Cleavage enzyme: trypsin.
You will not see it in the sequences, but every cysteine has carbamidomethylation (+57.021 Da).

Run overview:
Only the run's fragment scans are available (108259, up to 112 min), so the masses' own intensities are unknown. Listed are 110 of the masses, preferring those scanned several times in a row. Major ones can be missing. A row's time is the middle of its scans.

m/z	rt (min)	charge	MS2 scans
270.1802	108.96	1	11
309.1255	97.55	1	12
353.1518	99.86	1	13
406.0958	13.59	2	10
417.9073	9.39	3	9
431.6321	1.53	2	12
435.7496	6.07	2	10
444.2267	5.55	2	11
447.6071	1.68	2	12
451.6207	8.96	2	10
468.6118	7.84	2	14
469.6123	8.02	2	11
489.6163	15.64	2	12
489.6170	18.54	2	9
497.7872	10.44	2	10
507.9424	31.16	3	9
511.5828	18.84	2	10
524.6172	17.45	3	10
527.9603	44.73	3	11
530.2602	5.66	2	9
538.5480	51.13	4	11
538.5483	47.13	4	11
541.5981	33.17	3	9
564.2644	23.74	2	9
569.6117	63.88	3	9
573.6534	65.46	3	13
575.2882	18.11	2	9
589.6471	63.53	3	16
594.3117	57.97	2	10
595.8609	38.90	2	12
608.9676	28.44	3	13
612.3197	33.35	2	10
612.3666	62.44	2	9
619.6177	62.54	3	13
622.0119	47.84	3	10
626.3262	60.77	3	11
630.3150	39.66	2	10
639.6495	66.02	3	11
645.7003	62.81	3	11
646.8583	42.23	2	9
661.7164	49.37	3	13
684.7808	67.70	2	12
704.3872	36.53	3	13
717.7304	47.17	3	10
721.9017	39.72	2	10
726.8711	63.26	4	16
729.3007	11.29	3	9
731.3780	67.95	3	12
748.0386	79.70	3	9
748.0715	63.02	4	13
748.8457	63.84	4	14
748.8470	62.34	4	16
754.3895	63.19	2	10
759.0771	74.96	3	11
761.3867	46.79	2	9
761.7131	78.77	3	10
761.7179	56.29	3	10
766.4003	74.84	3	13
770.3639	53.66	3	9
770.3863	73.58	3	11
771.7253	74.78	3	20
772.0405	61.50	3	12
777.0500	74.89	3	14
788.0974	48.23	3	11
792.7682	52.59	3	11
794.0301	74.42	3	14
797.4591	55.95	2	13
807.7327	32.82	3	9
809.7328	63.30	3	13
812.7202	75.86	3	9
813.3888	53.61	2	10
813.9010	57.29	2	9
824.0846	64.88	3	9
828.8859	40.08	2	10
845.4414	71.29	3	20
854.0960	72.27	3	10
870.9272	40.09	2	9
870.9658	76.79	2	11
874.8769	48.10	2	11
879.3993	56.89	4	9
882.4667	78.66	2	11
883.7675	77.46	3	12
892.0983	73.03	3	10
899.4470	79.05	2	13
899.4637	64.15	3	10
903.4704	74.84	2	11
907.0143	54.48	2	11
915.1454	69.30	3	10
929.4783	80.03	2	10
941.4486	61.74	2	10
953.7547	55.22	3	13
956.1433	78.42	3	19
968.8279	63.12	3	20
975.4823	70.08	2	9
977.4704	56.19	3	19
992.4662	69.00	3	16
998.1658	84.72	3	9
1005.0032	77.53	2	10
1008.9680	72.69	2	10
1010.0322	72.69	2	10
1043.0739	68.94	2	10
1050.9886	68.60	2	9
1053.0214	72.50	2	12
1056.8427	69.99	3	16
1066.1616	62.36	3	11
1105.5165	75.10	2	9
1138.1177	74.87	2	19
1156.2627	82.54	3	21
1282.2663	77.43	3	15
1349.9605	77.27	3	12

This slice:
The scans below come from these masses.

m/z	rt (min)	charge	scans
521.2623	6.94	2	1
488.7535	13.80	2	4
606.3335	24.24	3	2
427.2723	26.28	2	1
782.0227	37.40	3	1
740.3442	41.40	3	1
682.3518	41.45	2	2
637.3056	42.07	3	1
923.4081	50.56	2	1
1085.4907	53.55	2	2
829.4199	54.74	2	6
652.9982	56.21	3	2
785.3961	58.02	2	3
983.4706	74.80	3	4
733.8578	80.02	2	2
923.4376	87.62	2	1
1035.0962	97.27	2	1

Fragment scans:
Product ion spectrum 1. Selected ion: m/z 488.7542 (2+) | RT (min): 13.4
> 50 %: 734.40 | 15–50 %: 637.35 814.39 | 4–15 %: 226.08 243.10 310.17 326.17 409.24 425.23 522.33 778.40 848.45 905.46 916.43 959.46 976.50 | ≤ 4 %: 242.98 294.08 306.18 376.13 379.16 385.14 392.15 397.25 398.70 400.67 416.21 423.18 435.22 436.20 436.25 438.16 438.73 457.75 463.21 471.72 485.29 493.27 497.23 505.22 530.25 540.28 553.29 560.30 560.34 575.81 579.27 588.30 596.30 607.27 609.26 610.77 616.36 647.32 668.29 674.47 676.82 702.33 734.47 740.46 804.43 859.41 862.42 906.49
Best hit: AGNPDLVYK 50% / AGNPDIVYK 50%
Ion assignments, taking the likeliest candidate: 310.17 [y2]; 409.24 [y3]; 522.33 [y4]; 637.35 [y5]; 734.40 [y6]; 848.45 [y7]; 905.46 [y8]; 243.10 [b3]; 416.21 [y7-NH3^2]; 226.08 [b3-NH3]; 438.16 [b5-NH3]; 976.50 [p]; 326.17 [int(PDL)]; 588.30 [int(PDLVY)]

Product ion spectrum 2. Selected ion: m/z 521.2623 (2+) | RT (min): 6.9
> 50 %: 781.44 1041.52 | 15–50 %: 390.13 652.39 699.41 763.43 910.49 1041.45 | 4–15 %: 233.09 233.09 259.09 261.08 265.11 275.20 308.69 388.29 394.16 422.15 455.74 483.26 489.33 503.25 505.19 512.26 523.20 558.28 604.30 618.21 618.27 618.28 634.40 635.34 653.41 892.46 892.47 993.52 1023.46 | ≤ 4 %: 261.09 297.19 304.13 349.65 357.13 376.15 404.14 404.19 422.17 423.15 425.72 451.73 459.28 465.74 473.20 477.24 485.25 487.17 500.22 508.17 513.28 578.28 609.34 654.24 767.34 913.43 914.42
Best hit: MEEYTLKK 95%
Ion assignments: 275.20 [y2]; 388.29 [y3]; 489.33 [y4]; 652.39 [y5]; 781.44 [y6]; 910.49 [y7]; 455.74 [y7^2]; 261.09 [b2]; 390.13 [b3]; 654.24 [b5]; 767.34 [b6]; 634.40 [y5-H2O]; 763.43 [y6-H2O]; 892.47 [y7-H2O]; 233.09 [a2]; 512.26 [p-H2O^2]; 1041.52 [p]; 376.15 [int(EYT-H2O)]; 394.16 [int(EYT)]; 404.14 [int(EEY-H2O)]; 422.15 [int(EEY)]

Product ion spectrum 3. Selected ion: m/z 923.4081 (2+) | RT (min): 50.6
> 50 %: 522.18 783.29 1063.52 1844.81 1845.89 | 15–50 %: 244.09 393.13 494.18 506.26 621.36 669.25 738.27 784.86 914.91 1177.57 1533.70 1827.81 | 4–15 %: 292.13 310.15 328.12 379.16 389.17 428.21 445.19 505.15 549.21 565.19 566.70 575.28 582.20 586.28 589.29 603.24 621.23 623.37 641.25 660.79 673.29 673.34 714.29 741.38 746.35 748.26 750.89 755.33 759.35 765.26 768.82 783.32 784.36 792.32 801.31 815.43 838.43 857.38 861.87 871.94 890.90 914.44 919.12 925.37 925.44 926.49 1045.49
Best hit: DYNEFNPETDPYITK 75% / another sequence or form 25%
Ion assignments: 621.36 [y5]; 1063.52 [y9]; 1177.57 [y10]; 589.29 [y10^2]; 784.36 [y13^2]; 393.13 [b3]; 522.18 [b4]; 669.25 [b5]; 783.29 [b6]; 857.38 [y14-NH3^2]; 505.15 [b4-NH3]; 641.25 [a5]

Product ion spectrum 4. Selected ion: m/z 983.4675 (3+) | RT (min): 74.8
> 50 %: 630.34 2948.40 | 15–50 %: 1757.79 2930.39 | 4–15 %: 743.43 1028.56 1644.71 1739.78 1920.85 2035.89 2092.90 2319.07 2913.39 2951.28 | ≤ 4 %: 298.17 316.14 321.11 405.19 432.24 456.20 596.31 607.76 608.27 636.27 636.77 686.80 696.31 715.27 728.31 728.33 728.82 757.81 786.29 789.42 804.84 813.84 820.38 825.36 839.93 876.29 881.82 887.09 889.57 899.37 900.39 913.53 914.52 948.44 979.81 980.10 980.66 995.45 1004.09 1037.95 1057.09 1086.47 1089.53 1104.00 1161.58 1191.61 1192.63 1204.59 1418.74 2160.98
Best hit: EFHEGDAISIDGTTGNIYDGLIPTVDAK 99%
Ion assignments: 432.24 [y4]; 630.34 [y6]; 743.43 [y7]; 913.53 [y9]; 1028.56 [y10]; 1191.61 [y11]; 596.31 [y11^2]; 1418.74 [y13]; 715.27 [b6]; 786.29 [b7]; 899.37 [b8]; 607.76 [b11^2]; 636.27 [b12^2]; 686.80 [b13^2]; 1644.71 [b16]; 1757.79 [b17]; 1920.85 [b18]; 2035.89 [b19]; 2092.90 [b20]; 2319.07 [b22]; 728.33 [b14-H2O^2]; 813.84 [b16-H2O^2]; 1739.78 [b17-H2O]; 1037.95 [b20-H2O^2]; 2948.40 [p]; 298.17 [int(PTV)]; 608.27 [b11^2 M+1]; 636.77 [b12^2 M+1]

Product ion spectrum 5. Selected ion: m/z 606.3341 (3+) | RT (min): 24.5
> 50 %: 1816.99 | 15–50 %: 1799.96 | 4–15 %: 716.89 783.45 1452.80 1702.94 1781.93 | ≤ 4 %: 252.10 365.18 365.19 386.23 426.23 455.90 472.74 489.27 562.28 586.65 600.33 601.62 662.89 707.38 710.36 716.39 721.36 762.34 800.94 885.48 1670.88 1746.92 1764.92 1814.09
Best hit: NHIENIVRPISSAPAAK 90%
Ion assignments: 386.23 [y4]; 1452.80 [y14]; 783.45 [y15^2]; 1702.94 [y16]; 252.10 [b2]; 365.19 [b3]; 721.36 [b6]; 716.39 [b13^2]; 1670.88 [b16]; 707.38 [b13-H2O^2]; 600.33 [p-H2O^3]; 1816.99 [p]; 716.89 [b13^2 M+1]

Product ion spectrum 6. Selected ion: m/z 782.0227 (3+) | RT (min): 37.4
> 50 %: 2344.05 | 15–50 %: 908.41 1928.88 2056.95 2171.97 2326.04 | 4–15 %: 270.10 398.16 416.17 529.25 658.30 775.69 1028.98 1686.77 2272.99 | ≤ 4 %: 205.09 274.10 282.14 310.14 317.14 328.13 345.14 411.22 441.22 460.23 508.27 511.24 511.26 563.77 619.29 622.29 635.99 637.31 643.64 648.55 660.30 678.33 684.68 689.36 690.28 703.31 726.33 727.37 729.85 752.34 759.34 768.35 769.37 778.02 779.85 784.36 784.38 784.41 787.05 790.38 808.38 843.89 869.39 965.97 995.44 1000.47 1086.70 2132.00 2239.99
Best hit: ATDGAIEACTIDKETMEPTYK 99%
Ion assignments: 411.22 [y3]; 508.27 [y4]; 637.31 [y5]; 768.35 [y6]; 869.39 [y7]; 563.77 [y9^2]; 808.38 [y13^2]; 1686.77 [y14]; 843.89 [y14^2]; 908.41 [y15^2]; 1928.88 [y16]; 1000.47 [y17^2]; 2056.95 [y18]; 1028.98 [y18^2]; 2171.97 [y19]; 2272.99 [y20]; 345.14 [b4]; 416.17 [b5]; 529.25 [b6]; 658.30 [b7]; 619.29 [y5-H2O]; 270.10 [b3-H2O]; 398.16 [b5-H2O]; 511.26 [b6-H2O]; 779.85 [b15-H2O^2]; 317.14 [a4]; 2344.05 [p]

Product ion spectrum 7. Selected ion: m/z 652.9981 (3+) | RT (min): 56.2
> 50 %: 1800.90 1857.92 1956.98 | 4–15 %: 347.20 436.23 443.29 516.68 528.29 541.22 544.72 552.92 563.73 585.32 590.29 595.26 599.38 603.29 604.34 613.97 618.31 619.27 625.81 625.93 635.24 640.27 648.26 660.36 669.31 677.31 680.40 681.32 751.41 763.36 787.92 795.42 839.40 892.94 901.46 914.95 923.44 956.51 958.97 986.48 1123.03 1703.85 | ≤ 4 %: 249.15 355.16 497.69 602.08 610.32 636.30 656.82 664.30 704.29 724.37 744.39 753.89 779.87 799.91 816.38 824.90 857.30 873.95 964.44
Best hit: VGPEQEYFLVDKELYK 40% / another sequence or form 60%
Ion assignments: 680.40 [y5]; 795.42 [y6]; 1703.85 [y13]; 1800.90 [y14]; 1857.92 [y15]; 1956.98 [p]

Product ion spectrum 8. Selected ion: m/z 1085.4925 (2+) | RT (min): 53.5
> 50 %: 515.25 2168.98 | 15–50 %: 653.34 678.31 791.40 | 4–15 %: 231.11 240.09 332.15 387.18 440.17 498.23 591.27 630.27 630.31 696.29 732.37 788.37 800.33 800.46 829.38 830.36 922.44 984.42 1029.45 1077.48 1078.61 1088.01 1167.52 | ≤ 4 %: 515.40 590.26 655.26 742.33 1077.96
Best hit: VMQETGLSSADEMLYPENR 90%
Ion assignments: 515.25 [y4]; 678.31 [y5]; 791.40 [y6]; 922.44 [y7]; 231.11 [b2]; 742.33 [b7-NH3]

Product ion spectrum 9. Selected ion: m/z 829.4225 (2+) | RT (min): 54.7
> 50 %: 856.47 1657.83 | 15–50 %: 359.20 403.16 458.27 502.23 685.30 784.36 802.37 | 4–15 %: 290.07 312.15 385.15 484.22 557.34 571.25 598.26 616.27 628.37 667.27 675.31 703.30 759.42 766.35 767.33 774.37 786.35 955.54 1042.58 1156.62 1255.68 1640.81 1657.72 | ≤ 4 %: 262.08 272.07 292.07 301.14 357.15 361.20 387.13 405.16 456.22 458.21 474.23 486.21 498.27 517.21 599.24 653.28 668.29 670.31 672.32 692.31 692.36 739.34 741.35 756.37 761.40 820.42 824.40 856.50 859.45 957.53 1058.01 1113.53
Best hit: ECIVNSVPMAVVPSR 99%
Ion assignments: 359.20 [y3]; 458.27 [y4]; 557.34 [y5]; 628.37 [y6]; 759.42 [y7]; 856.47 [y8]; 955.54 [y9]; 1042.58 [y10]; 1156.62 [y11]; 1255.68 [y12]; 290.07 [b2]; 403.16 [b3]; 502.23 [b4]; 616.27 [b5]; 703.30 [b6]; 802.37 [b7]; 756.37 [y14-NH3^2]; 272.07 [b2-H2O]; 385.15 [b3-H2O]; 484.22 [b4-H2O]; 598.26 [b5-H2O]; 599.24 [b5-NH3]; 685.30 [b6-H2O]; 784.36 [b7-H2O]; 262.08 [a2]; 474.23 [a4]; 675.31 [a6]; 774.37 [a7]; 820.42 [p-H2O^2]; 1657.83 [p]

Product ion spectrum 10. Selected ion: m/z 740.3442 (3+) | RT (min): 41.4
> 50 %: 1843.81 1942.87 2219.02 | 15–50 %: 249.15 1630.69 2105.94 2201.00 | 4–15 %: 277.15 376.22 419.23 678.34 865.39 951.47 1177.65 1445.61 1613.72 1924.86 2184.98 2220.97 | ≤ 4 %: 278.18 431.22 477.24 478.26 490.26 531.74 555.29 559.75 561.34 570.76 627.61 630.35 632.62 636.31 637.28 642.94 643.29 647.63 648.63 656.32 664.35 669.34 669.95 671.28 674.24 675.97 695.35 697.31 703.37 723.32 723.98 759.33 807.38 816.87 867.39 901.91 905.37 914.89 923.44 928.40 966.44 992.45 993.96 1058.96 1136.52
Best hit: IYVNVNAGHDGNGTEQMPFR 99%
Ion assignments: 419.23 [y3]; 678.34 [y5]; 807.38 [y6]; 1136.52 [y10]; 1445.61 [y13]; 723.32 [y13^2]; 1630.69 [y15]; 865.39 [y16^2]; 1843.81 [y17]; 1942.87 [y18]; 2105.94 [y19]; 277.15 [b2]; 376.22 [b3]; 490.26 [b4]; 703.37 [b6]; 570.76 [b11^2]; 656.32 [b13^2]; 531.74 [y9-NH3^2]; 559.75 [y10-H2O^2]; 1924.86 [y18-H2O]; 951.47 [b9-NH3]; 249.15 [a2]; 2219.02 [p]

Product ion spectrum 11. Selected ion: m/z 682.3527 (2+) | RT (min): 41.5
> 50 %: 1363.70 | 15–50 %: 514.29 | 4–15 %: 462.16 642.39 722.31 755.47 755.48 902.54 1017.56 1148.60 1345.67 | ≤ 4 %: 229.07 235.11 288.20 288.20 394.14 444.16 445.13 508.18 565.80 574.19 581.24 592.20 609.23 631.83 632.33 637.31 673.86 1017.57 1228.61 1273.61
Best hit: TNMDFLKPEIR 99%
Ion assignments: 288.20 [y2]; 514.29 [y4]; 642.39 [y5]; 755.48 [y6]; 902.54 [y7]; 1017.57 [y8]; 1148.60 [y9]; 631.83 [y10^2]; 462.16 [b4]; 609.23 [b5]; 722.31 [b6]; 565.80 [y9-H2O^2]; 444.16 [b4-H2O]; 445.13 [b4-NH3]; 592.20 [b5-NH3]; 581.24 [a5]; 1363.70 [p]; 394.14 [int(MDF)]; 508.18 [int(NMDF)]; 632.33 [y10^2 M+1]

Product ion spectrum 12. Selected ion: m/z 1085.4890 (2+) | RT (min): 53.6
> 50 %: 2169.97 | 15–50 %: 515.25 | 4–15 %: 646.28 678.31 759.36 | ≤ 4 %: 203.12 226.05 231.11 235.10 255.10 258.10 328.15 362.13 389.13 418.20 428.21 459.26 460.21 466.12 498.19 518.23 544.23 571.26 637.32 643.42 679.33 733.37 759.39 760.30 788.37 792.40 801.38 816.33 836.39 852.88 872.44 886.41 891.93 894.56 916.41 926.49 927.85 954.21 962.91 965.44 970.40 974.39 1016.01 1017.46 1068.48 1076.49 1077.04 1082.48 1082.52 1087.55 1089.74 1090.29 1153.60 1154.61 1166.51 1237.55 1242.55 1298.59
The same precursor as scan 8 and at about the same time. Shared peaks include that scan's b2, y4 and y5.
Best hit: VMQETGLSSADEMLYPENR 90%
Ion assignments: 418.20 [y3]; 515.25 [y4]; 678.31 [y5]; 1166.51 [y9]; 1237.55 [y10]; 231.11 [b2]; 646.28 [b6]; 759.36 [b7]; 916.41 [b9-NH3]; 203.12 [a2]

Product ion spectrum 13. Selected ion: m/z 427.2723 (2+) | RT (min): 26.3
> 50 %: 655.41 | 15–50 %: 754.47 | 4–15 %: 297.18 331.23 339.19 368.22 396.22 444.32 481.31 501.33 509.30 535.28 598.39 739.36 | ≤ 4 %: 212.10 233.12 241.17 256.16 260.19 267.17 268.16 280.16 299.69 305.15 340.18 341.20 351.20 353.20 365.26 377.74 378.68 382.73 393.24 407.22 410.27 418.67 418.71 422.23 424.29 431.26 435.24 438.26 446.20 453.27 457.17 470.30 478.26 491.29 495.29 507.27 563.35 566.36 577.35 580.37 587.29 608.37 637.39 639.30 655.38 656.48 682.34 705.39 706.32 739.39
Best hit: VVGPGLALK 65% / VVGPGLAIK 35%
Ion assignments, taking the likeliest candidate: 260.19 [y2]; 331.23 [y3]; 444.32 [y4]; 501.33 [y5]; 598.39 [y6]; 655.41 [y7]; 754.47 [y8]; 377.74 [y8^2]; 256.16 [b3]

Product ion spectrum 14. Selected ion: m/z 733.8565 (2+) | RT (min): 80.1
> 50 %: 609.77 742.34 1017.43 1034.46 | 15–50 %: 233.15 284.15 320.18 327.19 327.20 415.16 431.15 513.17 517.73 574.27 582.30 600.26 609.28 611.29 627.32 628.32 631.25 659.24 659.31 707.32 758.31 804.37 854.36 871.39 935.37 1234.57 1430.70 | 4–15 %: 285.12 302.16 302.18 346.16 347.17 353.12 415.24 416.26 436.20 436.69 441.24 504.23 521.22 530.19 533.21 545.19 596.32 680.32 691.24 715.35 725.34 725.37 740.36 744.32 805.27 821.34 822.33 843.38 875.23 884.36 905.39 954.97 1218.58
Best hit: LVNNWDEYISTI 99%
Ion assignments: 233.15 [y2]; 320.18 [y3]; 596.32 [y5]; 725.37 [y6]; 327.20 [b3]; 441.24 [b4]; 627.32 [b5]; 742.34 [b6]; 871.39 [b7]; 1034.46 [b8]; 1234.57 [b10]; 302.18 [y3-H2O]; 854.36 [b7-NH3]; 1017.43 [b8-NH3]; 725.34 [p-NH3^2]; 521.22 [int(DEYI)]

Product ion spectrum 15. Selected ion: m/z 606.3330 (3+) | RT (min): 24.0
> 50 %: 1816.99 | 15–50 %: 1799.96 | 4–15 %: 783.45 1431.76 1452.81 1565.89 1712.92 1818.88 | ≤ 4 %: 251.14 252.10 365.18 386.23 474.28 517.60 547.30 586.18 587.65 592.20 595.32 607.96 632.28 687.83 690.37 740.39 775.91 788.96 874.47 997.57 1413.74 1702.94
Same precursor as scan 5 and at about the same time. Shared peaks include that scan's y4, y14, y15^2 and y16.
Best hit: NHIENIVRPISSAPAAK 90%
Ion assignments: 386.23 [y4]; 997.57 [y10]; 1452.81 [y14]; 1565.89 [y15]; 783.45 [y15^2]; 1702.94 [y16]; 1431.76 [b13]; 1413.74 [b13-H2O]; 1816.99 [p]

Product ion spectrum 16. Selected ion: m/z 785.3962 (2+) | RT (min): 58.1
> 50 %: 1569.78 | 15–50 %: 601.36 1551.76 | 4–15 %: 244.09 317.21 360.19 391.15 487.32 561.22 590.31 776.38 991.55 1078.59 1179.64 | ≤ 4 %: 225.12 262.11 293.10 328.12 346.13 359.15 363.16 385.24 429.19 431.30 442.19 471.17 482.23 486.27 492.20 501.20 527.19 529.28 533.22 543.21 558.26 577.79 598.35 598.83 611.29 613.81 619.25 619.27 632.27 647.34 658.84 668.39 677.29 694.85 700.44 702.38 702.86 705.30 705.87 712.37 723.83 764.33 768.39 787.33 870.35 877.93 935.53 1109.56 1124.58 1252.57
Best hit: FGGETSGSFVNGILGK 90%
Ion assignments: 487.32 [y5]; 601.36 [y6]; 700.44 [y7]; 991.55 [y10]; 1078.59 [y11]; 1179.64 [y12]; 590.31 [y12^2]; 262.11 [b3]; 391.15 [b4]; 492.20 [b5]; 870.35 [b9]; 702.86 [y15-H2O^2]; 561.22 [b6-H2O]; 705.30 [b8-H2O]; 776.38 [p-H2O^2]; 1569.78 [p]

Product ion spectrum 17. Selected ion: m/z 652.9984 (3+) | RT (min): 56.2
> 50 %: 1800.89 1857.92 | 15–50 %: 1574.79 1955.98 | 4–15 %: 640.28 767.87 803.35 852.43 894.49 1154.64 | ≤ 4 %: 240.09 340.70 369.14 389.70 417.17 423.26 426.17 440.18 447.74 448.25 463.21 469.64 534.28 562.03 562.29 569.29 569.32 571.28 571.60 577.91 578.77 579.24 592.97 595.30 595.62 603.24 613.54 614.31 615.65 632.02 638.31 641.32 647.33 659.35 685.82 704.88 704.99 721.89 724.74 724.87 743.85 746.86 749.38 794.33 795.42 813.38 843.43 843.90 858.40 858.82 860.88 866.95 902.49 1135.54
Best hit: VGPEQEYFLVDKELYK 99%
Ion assignments: 423.26 [y3]; 340.70 [y5^2]; 795.42 [y6]; 894.49 [y7]; 447.74 [y7^2]; 1154.64 [y9]; 659.35 [y10^2]; 1574.79 [y12]; 852.43 [y13^2]; 1800.89 [y14]; 1857.92 [y15]; 640.28 [b6]; 803.35 [b7]; 767.87 [b13^2]; 534.28 [y4-H2O]; 389.70 [y6-NH3^2]; 843.43 [y13-H2O^2]; 843.90 [y13-NH3^2]; 647.33 [p-NH3^3]; 794.33 [int(PEQEYF)]

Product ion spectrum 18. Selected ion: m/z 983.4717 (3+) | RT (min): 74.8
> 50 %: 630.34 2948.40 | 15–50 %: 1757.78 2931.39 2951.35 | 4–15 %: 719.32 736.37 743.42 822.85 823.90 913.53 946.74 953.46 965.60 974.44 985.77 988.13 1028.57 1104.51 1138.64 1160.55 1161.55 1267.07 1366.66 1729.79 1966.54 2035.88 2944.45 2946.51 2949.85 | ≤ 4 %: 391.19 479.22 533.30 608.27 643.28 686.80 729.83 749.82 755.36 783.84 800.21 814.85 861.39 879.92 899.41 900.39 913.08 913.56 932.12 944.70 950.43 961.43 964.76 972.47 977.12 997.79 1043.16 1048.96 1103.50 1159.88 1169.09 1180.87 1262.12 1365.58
The same precursor as scan 4 and at about the same time. Recurring here: that scan's b13^2, b17, b19, y6, y7, y9 and y10.
Best hit: EFHEGDAISIDGTTGNIYDGLIPTVDAK 90%
Ion assignments: 533.30 [y5]; 630.34 [y6]; 743.42 [y7]; 913.53 [y9]; 1028.57 [y10]; 686.80 [b13^2]; 822.85 [b16^2]; 1757.78 [b17]; 2035.88 [b19]; 1103.50 [b21^2]; 1729.79 [a17]; 2948.40 [p]

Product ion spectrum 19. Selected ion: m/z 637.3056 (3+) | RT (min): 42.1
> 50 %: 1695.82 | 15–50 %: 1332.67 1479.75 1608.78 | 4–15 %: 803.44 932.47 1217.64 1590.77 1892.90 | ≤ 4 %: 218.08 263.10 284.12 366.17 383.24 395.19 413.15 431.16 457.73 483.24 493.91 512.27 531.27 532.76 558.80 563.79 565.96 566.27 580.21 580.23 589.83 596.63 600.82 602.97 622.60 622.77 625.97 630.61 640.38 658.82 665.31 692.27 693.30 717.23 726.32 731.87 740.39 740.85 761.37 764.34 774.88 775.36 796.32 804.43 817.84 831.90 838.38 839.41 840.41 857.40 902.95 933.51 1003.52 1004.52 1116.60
Best hit: DVSEFDTLAEYKEHVK 99%
Ion assignments: 383.24 [y3]; 512.27 [y4]; 640.38 [y5]; 803.44 [y6]; 932.47 [y7]; 1003.52 [y8]; 1116.60 [y9]; 558.80 [y9^2]; 1217.64 [y10]; 1332.67 [y11]; 1479.75 [y12]; 1608.78 [y13]; 1695.82 [y14]; 764.34 [b13^2]; 457.73 [y7-H2O^2]; 600.82 [y10-NH3^2]; 731.87 [y12-NH3^2]; 1590.77 [y13-H2O]; 839.41 [y14-H2O^2]; 284.12 [b3-H2O]; 1004.52 [y8 M+1]

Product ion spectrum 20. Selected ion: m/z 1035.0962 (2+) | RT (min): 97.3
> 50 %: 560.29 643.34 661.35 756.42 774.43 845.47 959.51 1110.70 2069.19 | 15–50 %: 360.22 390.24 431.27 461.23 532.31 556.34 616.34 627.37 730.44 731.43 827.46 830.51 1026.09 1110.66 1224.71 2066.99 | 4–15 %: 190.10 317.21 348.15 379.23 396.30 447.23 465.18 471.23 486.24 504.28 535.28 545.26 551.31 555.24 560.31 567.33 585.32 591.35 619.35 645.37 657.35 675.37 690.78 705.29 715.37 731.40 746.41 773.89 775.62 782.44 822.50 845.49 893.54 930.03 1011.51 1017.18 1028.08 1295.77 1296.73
Best hit: VLFAETIANPALVILDIEK 90%
Ion assignments: 730.44 [y6]; 1110.66 [y10]; 1224.71 [y11]; 1295.77 [y12]; 431.27 [b4]; 560.31 [b5]; 661.35 [b6]; 774.43 [b7]; 845.47 [b8]; 959.51 [b9]; 643.34 [b6-H2O]; 756.42 [b7-H2O]; 827.46 [b8-H2O]; 532.31 [a5]; 1026.09 [p-H2O^2]; 2069.19 [p]; 461.23 [int(LFAE)]

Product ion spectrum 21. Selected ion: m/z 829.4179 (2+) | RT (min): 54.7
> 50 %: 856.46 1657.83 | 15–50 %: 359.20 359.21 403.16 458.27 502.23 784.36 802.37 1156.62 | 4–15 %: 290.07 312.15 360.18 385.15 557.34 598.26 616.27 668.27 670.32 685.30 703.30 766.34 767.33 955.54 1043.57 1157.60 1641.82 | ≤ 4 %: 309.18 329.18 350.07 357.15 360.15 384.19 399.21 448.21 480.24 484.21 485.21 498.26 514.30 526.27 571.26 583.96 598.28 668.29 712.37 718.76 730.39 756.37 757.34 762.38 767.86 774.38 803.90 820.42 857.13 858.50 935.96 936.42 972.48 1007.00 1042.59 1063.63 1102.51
The same precursor as scan 9 and at about the same time. The peaks in common include that scan's b6, b7, y3, y4, y5, y8, y9 and y11.
Best hit: ECIVNSVPMAVVPSR 99%
Ion assignments: 359.21 [y3]; 458.27 [y4]; 557.34 [y5]; 856.46 [y8]; 955.54 [y9]; 1156.62 [y11]; 290.07 [b2]; 403.16 [b3]; 502.23 [b4]; 616.27 [b5]; 703.30 [b6]; 802.37 [b7]; 756.37 [y14-NH3^2]; 385.15 [b3-H2O]; 484.21 [b4-H2O]; 598.26 [b5-H2O]; 685.30 [b6-H2O]; 784.36 [b7-H2O]; 774.38 [a7]; 820.42 [p-H2O^2]; 1657.83 [p]

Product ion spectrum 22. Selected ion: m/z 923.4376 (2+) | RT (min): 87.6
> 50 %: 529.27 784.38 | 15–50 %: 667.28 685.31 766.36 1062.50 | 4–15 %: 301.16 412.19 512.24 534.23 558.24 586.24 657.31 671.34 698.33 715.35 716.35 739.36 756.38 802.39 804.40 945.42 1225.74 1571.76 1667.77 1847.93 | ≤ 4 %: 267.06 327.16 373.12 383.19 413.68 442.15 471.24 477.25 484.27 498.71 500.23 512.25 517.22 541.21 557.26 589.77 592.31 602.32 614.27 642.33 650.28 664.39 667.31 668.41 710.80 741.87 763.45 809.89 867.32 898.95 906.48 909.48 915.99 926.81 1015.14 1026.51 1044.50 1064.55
Best hit: VVNGEDAVPYSWPWQV 90%
Ion assignments: 529.27 [y4]; 715.35 [y5]; 802.39 [y6]; 1062.50 [y8]; 614.27 [b6]; 685.31 [b7]; 784.38 [b8]; 1044.50 [b10]; 512.25 [y4-NH3]; 698.33 [y5-NH3]; 667.31 [b7-H2O]; 766.36 [b8-H2O]; 657.31 [a7]; 756.38 [a8]; 534.23 [int(PYSW)]

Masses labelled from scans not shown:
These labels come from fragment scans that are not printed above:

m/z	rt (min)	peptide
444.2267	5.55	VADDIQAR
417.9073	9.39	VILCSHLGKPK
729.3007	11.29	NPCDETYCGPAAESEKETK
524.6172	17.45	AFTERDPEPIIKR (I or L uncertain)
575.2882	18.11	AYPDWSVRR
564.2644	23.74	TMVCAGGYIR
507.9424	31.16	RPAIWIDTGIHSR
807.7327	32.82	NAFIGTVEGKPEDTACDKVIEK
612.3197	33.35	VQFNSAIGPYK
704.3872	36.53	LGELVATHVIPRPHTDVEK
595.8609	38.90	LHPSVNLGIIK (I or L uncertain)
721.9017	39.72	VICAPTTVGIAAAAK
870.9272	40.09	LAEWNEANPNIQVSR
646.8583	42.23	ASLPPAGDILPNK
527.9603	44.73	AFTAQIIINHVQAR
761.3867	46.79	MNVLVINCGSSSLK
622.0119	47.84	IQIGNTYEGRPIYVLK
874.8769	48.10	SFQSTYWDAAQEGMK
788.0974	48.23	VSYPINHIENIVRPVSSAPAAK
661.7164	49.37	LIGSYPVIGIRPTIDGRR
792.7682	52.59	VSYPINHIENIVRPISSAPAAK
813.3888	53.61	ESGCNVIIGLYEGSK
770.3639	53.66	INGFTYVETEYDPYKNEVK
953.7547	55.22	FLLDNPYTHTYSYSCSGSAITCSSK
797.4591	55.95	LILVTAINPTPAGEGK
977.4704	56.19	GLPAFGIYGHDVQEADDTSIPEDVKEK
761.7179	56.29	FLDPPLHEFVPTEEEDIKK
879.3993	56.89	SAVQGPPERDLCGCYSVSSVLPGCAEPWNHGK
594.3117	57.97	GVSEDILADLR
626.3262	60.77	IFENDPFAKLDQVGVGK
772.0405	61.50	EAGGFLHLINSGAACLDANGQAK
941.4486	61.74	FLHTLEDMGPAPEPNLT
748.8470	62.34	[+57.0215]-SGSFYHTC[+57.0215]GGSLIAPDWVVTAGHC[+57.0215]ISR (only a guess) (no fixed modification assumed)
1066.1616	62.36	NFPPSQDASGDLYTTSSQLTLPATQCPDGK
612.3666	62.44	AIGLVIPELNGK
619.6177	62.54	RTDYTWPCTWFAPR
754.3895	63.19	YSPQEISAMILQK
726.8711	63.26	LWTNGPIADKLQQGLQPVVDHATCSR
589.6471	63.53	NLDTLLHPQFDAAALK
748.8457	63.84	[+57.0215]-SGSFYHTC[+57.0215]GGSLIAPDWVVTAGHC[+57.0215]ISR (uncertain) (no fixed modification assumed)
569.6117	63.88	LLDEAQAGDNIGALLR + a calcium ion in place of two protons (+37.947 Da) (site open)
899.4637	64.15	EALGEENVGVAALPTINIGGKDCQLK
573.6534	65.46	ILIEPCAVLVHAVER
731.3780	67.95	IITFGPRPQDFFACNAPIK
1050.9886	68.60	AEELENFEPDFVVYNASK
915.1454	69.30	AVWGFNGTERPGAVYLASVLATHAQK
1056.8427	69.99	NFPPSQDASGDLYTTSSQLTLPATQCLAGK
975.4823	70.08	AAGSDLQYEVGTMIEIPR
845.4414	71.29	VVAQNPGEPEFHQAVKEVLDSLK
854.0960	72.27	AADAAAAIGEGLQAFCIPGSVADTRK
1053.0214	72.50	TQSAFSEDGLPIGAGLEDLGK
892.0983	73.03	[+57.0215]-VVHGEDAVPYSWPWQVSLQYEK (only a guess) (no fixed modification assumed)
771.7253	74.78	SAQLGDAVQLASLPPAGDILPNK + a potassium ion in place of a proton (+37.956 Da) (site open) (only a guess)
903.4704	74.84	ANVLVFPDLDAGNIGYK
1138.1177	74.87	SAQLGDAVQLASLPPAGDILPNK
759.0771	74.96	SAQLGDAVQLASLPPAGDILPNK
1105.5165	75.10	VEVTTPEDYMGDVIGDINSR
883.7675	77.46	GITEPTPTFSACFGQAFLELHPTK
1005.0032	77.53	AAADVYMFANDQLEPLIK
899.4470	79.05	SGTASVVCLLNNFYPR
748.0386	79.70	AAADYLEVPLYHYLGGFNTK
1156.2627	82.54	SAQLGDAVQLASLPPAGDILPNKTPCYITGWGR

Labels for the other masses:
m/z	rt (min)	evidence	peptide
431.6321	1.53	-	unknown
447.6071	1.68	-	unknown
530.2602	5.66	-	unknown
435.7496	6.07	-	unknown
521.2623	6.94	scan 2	MEEYTLKK
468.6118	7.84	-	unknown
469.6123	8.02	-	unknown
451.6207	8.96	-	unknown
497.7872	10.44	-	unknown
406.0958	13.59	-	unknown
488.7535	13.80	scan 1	AGNPDLVYK (I or L uncertain)
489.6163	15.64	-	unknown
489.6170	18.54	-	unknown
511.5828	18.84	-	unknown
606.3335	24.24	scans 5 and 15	NHIENIVRPISSAPAAK
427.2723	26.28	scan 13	VVGPGLALK (I or L uncertain)
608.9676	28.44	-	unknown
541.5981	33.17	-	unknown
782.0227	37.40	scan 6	ATDGAIEACTIDKETMEPTYK
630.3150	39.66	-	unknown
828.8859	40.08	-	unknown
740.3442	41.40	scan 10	IYVNVNAGHDGNGTEQMPFR
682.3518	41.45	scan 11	TNMDFLKPEIR
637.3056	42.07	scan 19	DVSEFDTLAEYKEHVK
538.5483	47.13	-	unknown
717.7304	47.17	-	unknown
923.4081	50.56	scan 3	DYNEFNPETDPYITK (uncertain)
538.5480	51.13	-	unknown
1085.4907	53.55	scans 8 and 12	VMQETGLSSADEMLYPENR
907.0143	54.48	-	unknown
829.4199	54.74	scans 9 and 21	ECIVNSVPMAVVPSR
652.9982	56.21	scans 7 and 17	VGPEQEYFLVDKELYK
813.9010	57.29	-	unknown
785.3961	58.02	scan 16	FGGETSGSFVNGILGK
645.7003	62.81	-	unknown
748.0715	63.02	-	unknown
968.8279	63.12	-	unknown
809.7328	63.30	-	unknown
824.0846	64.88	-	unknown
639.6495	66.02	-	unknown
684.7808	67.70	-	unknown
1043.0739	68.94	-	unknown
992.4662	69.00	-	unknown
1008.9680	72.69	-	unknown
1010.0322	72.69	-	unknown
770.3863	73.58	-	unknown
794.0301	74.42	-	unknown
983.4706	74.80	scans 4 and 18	EFHEGDAISIDGTTGNIYDGLIPTVDAK
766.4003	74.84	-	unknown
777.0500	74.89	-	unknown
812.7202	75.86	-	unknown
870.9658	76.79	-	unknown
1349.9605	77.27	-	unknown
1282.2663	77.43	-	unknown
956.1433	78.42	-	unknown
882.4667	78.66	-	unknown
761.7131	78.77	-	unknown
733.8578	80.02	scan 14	LVNNWDEYISTI
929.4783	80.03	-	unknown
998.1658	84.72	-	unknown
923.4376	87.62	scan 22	VVNGEDAVPYSWPWQV
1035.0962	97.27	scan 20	VLFAETIANPALVILDIEK
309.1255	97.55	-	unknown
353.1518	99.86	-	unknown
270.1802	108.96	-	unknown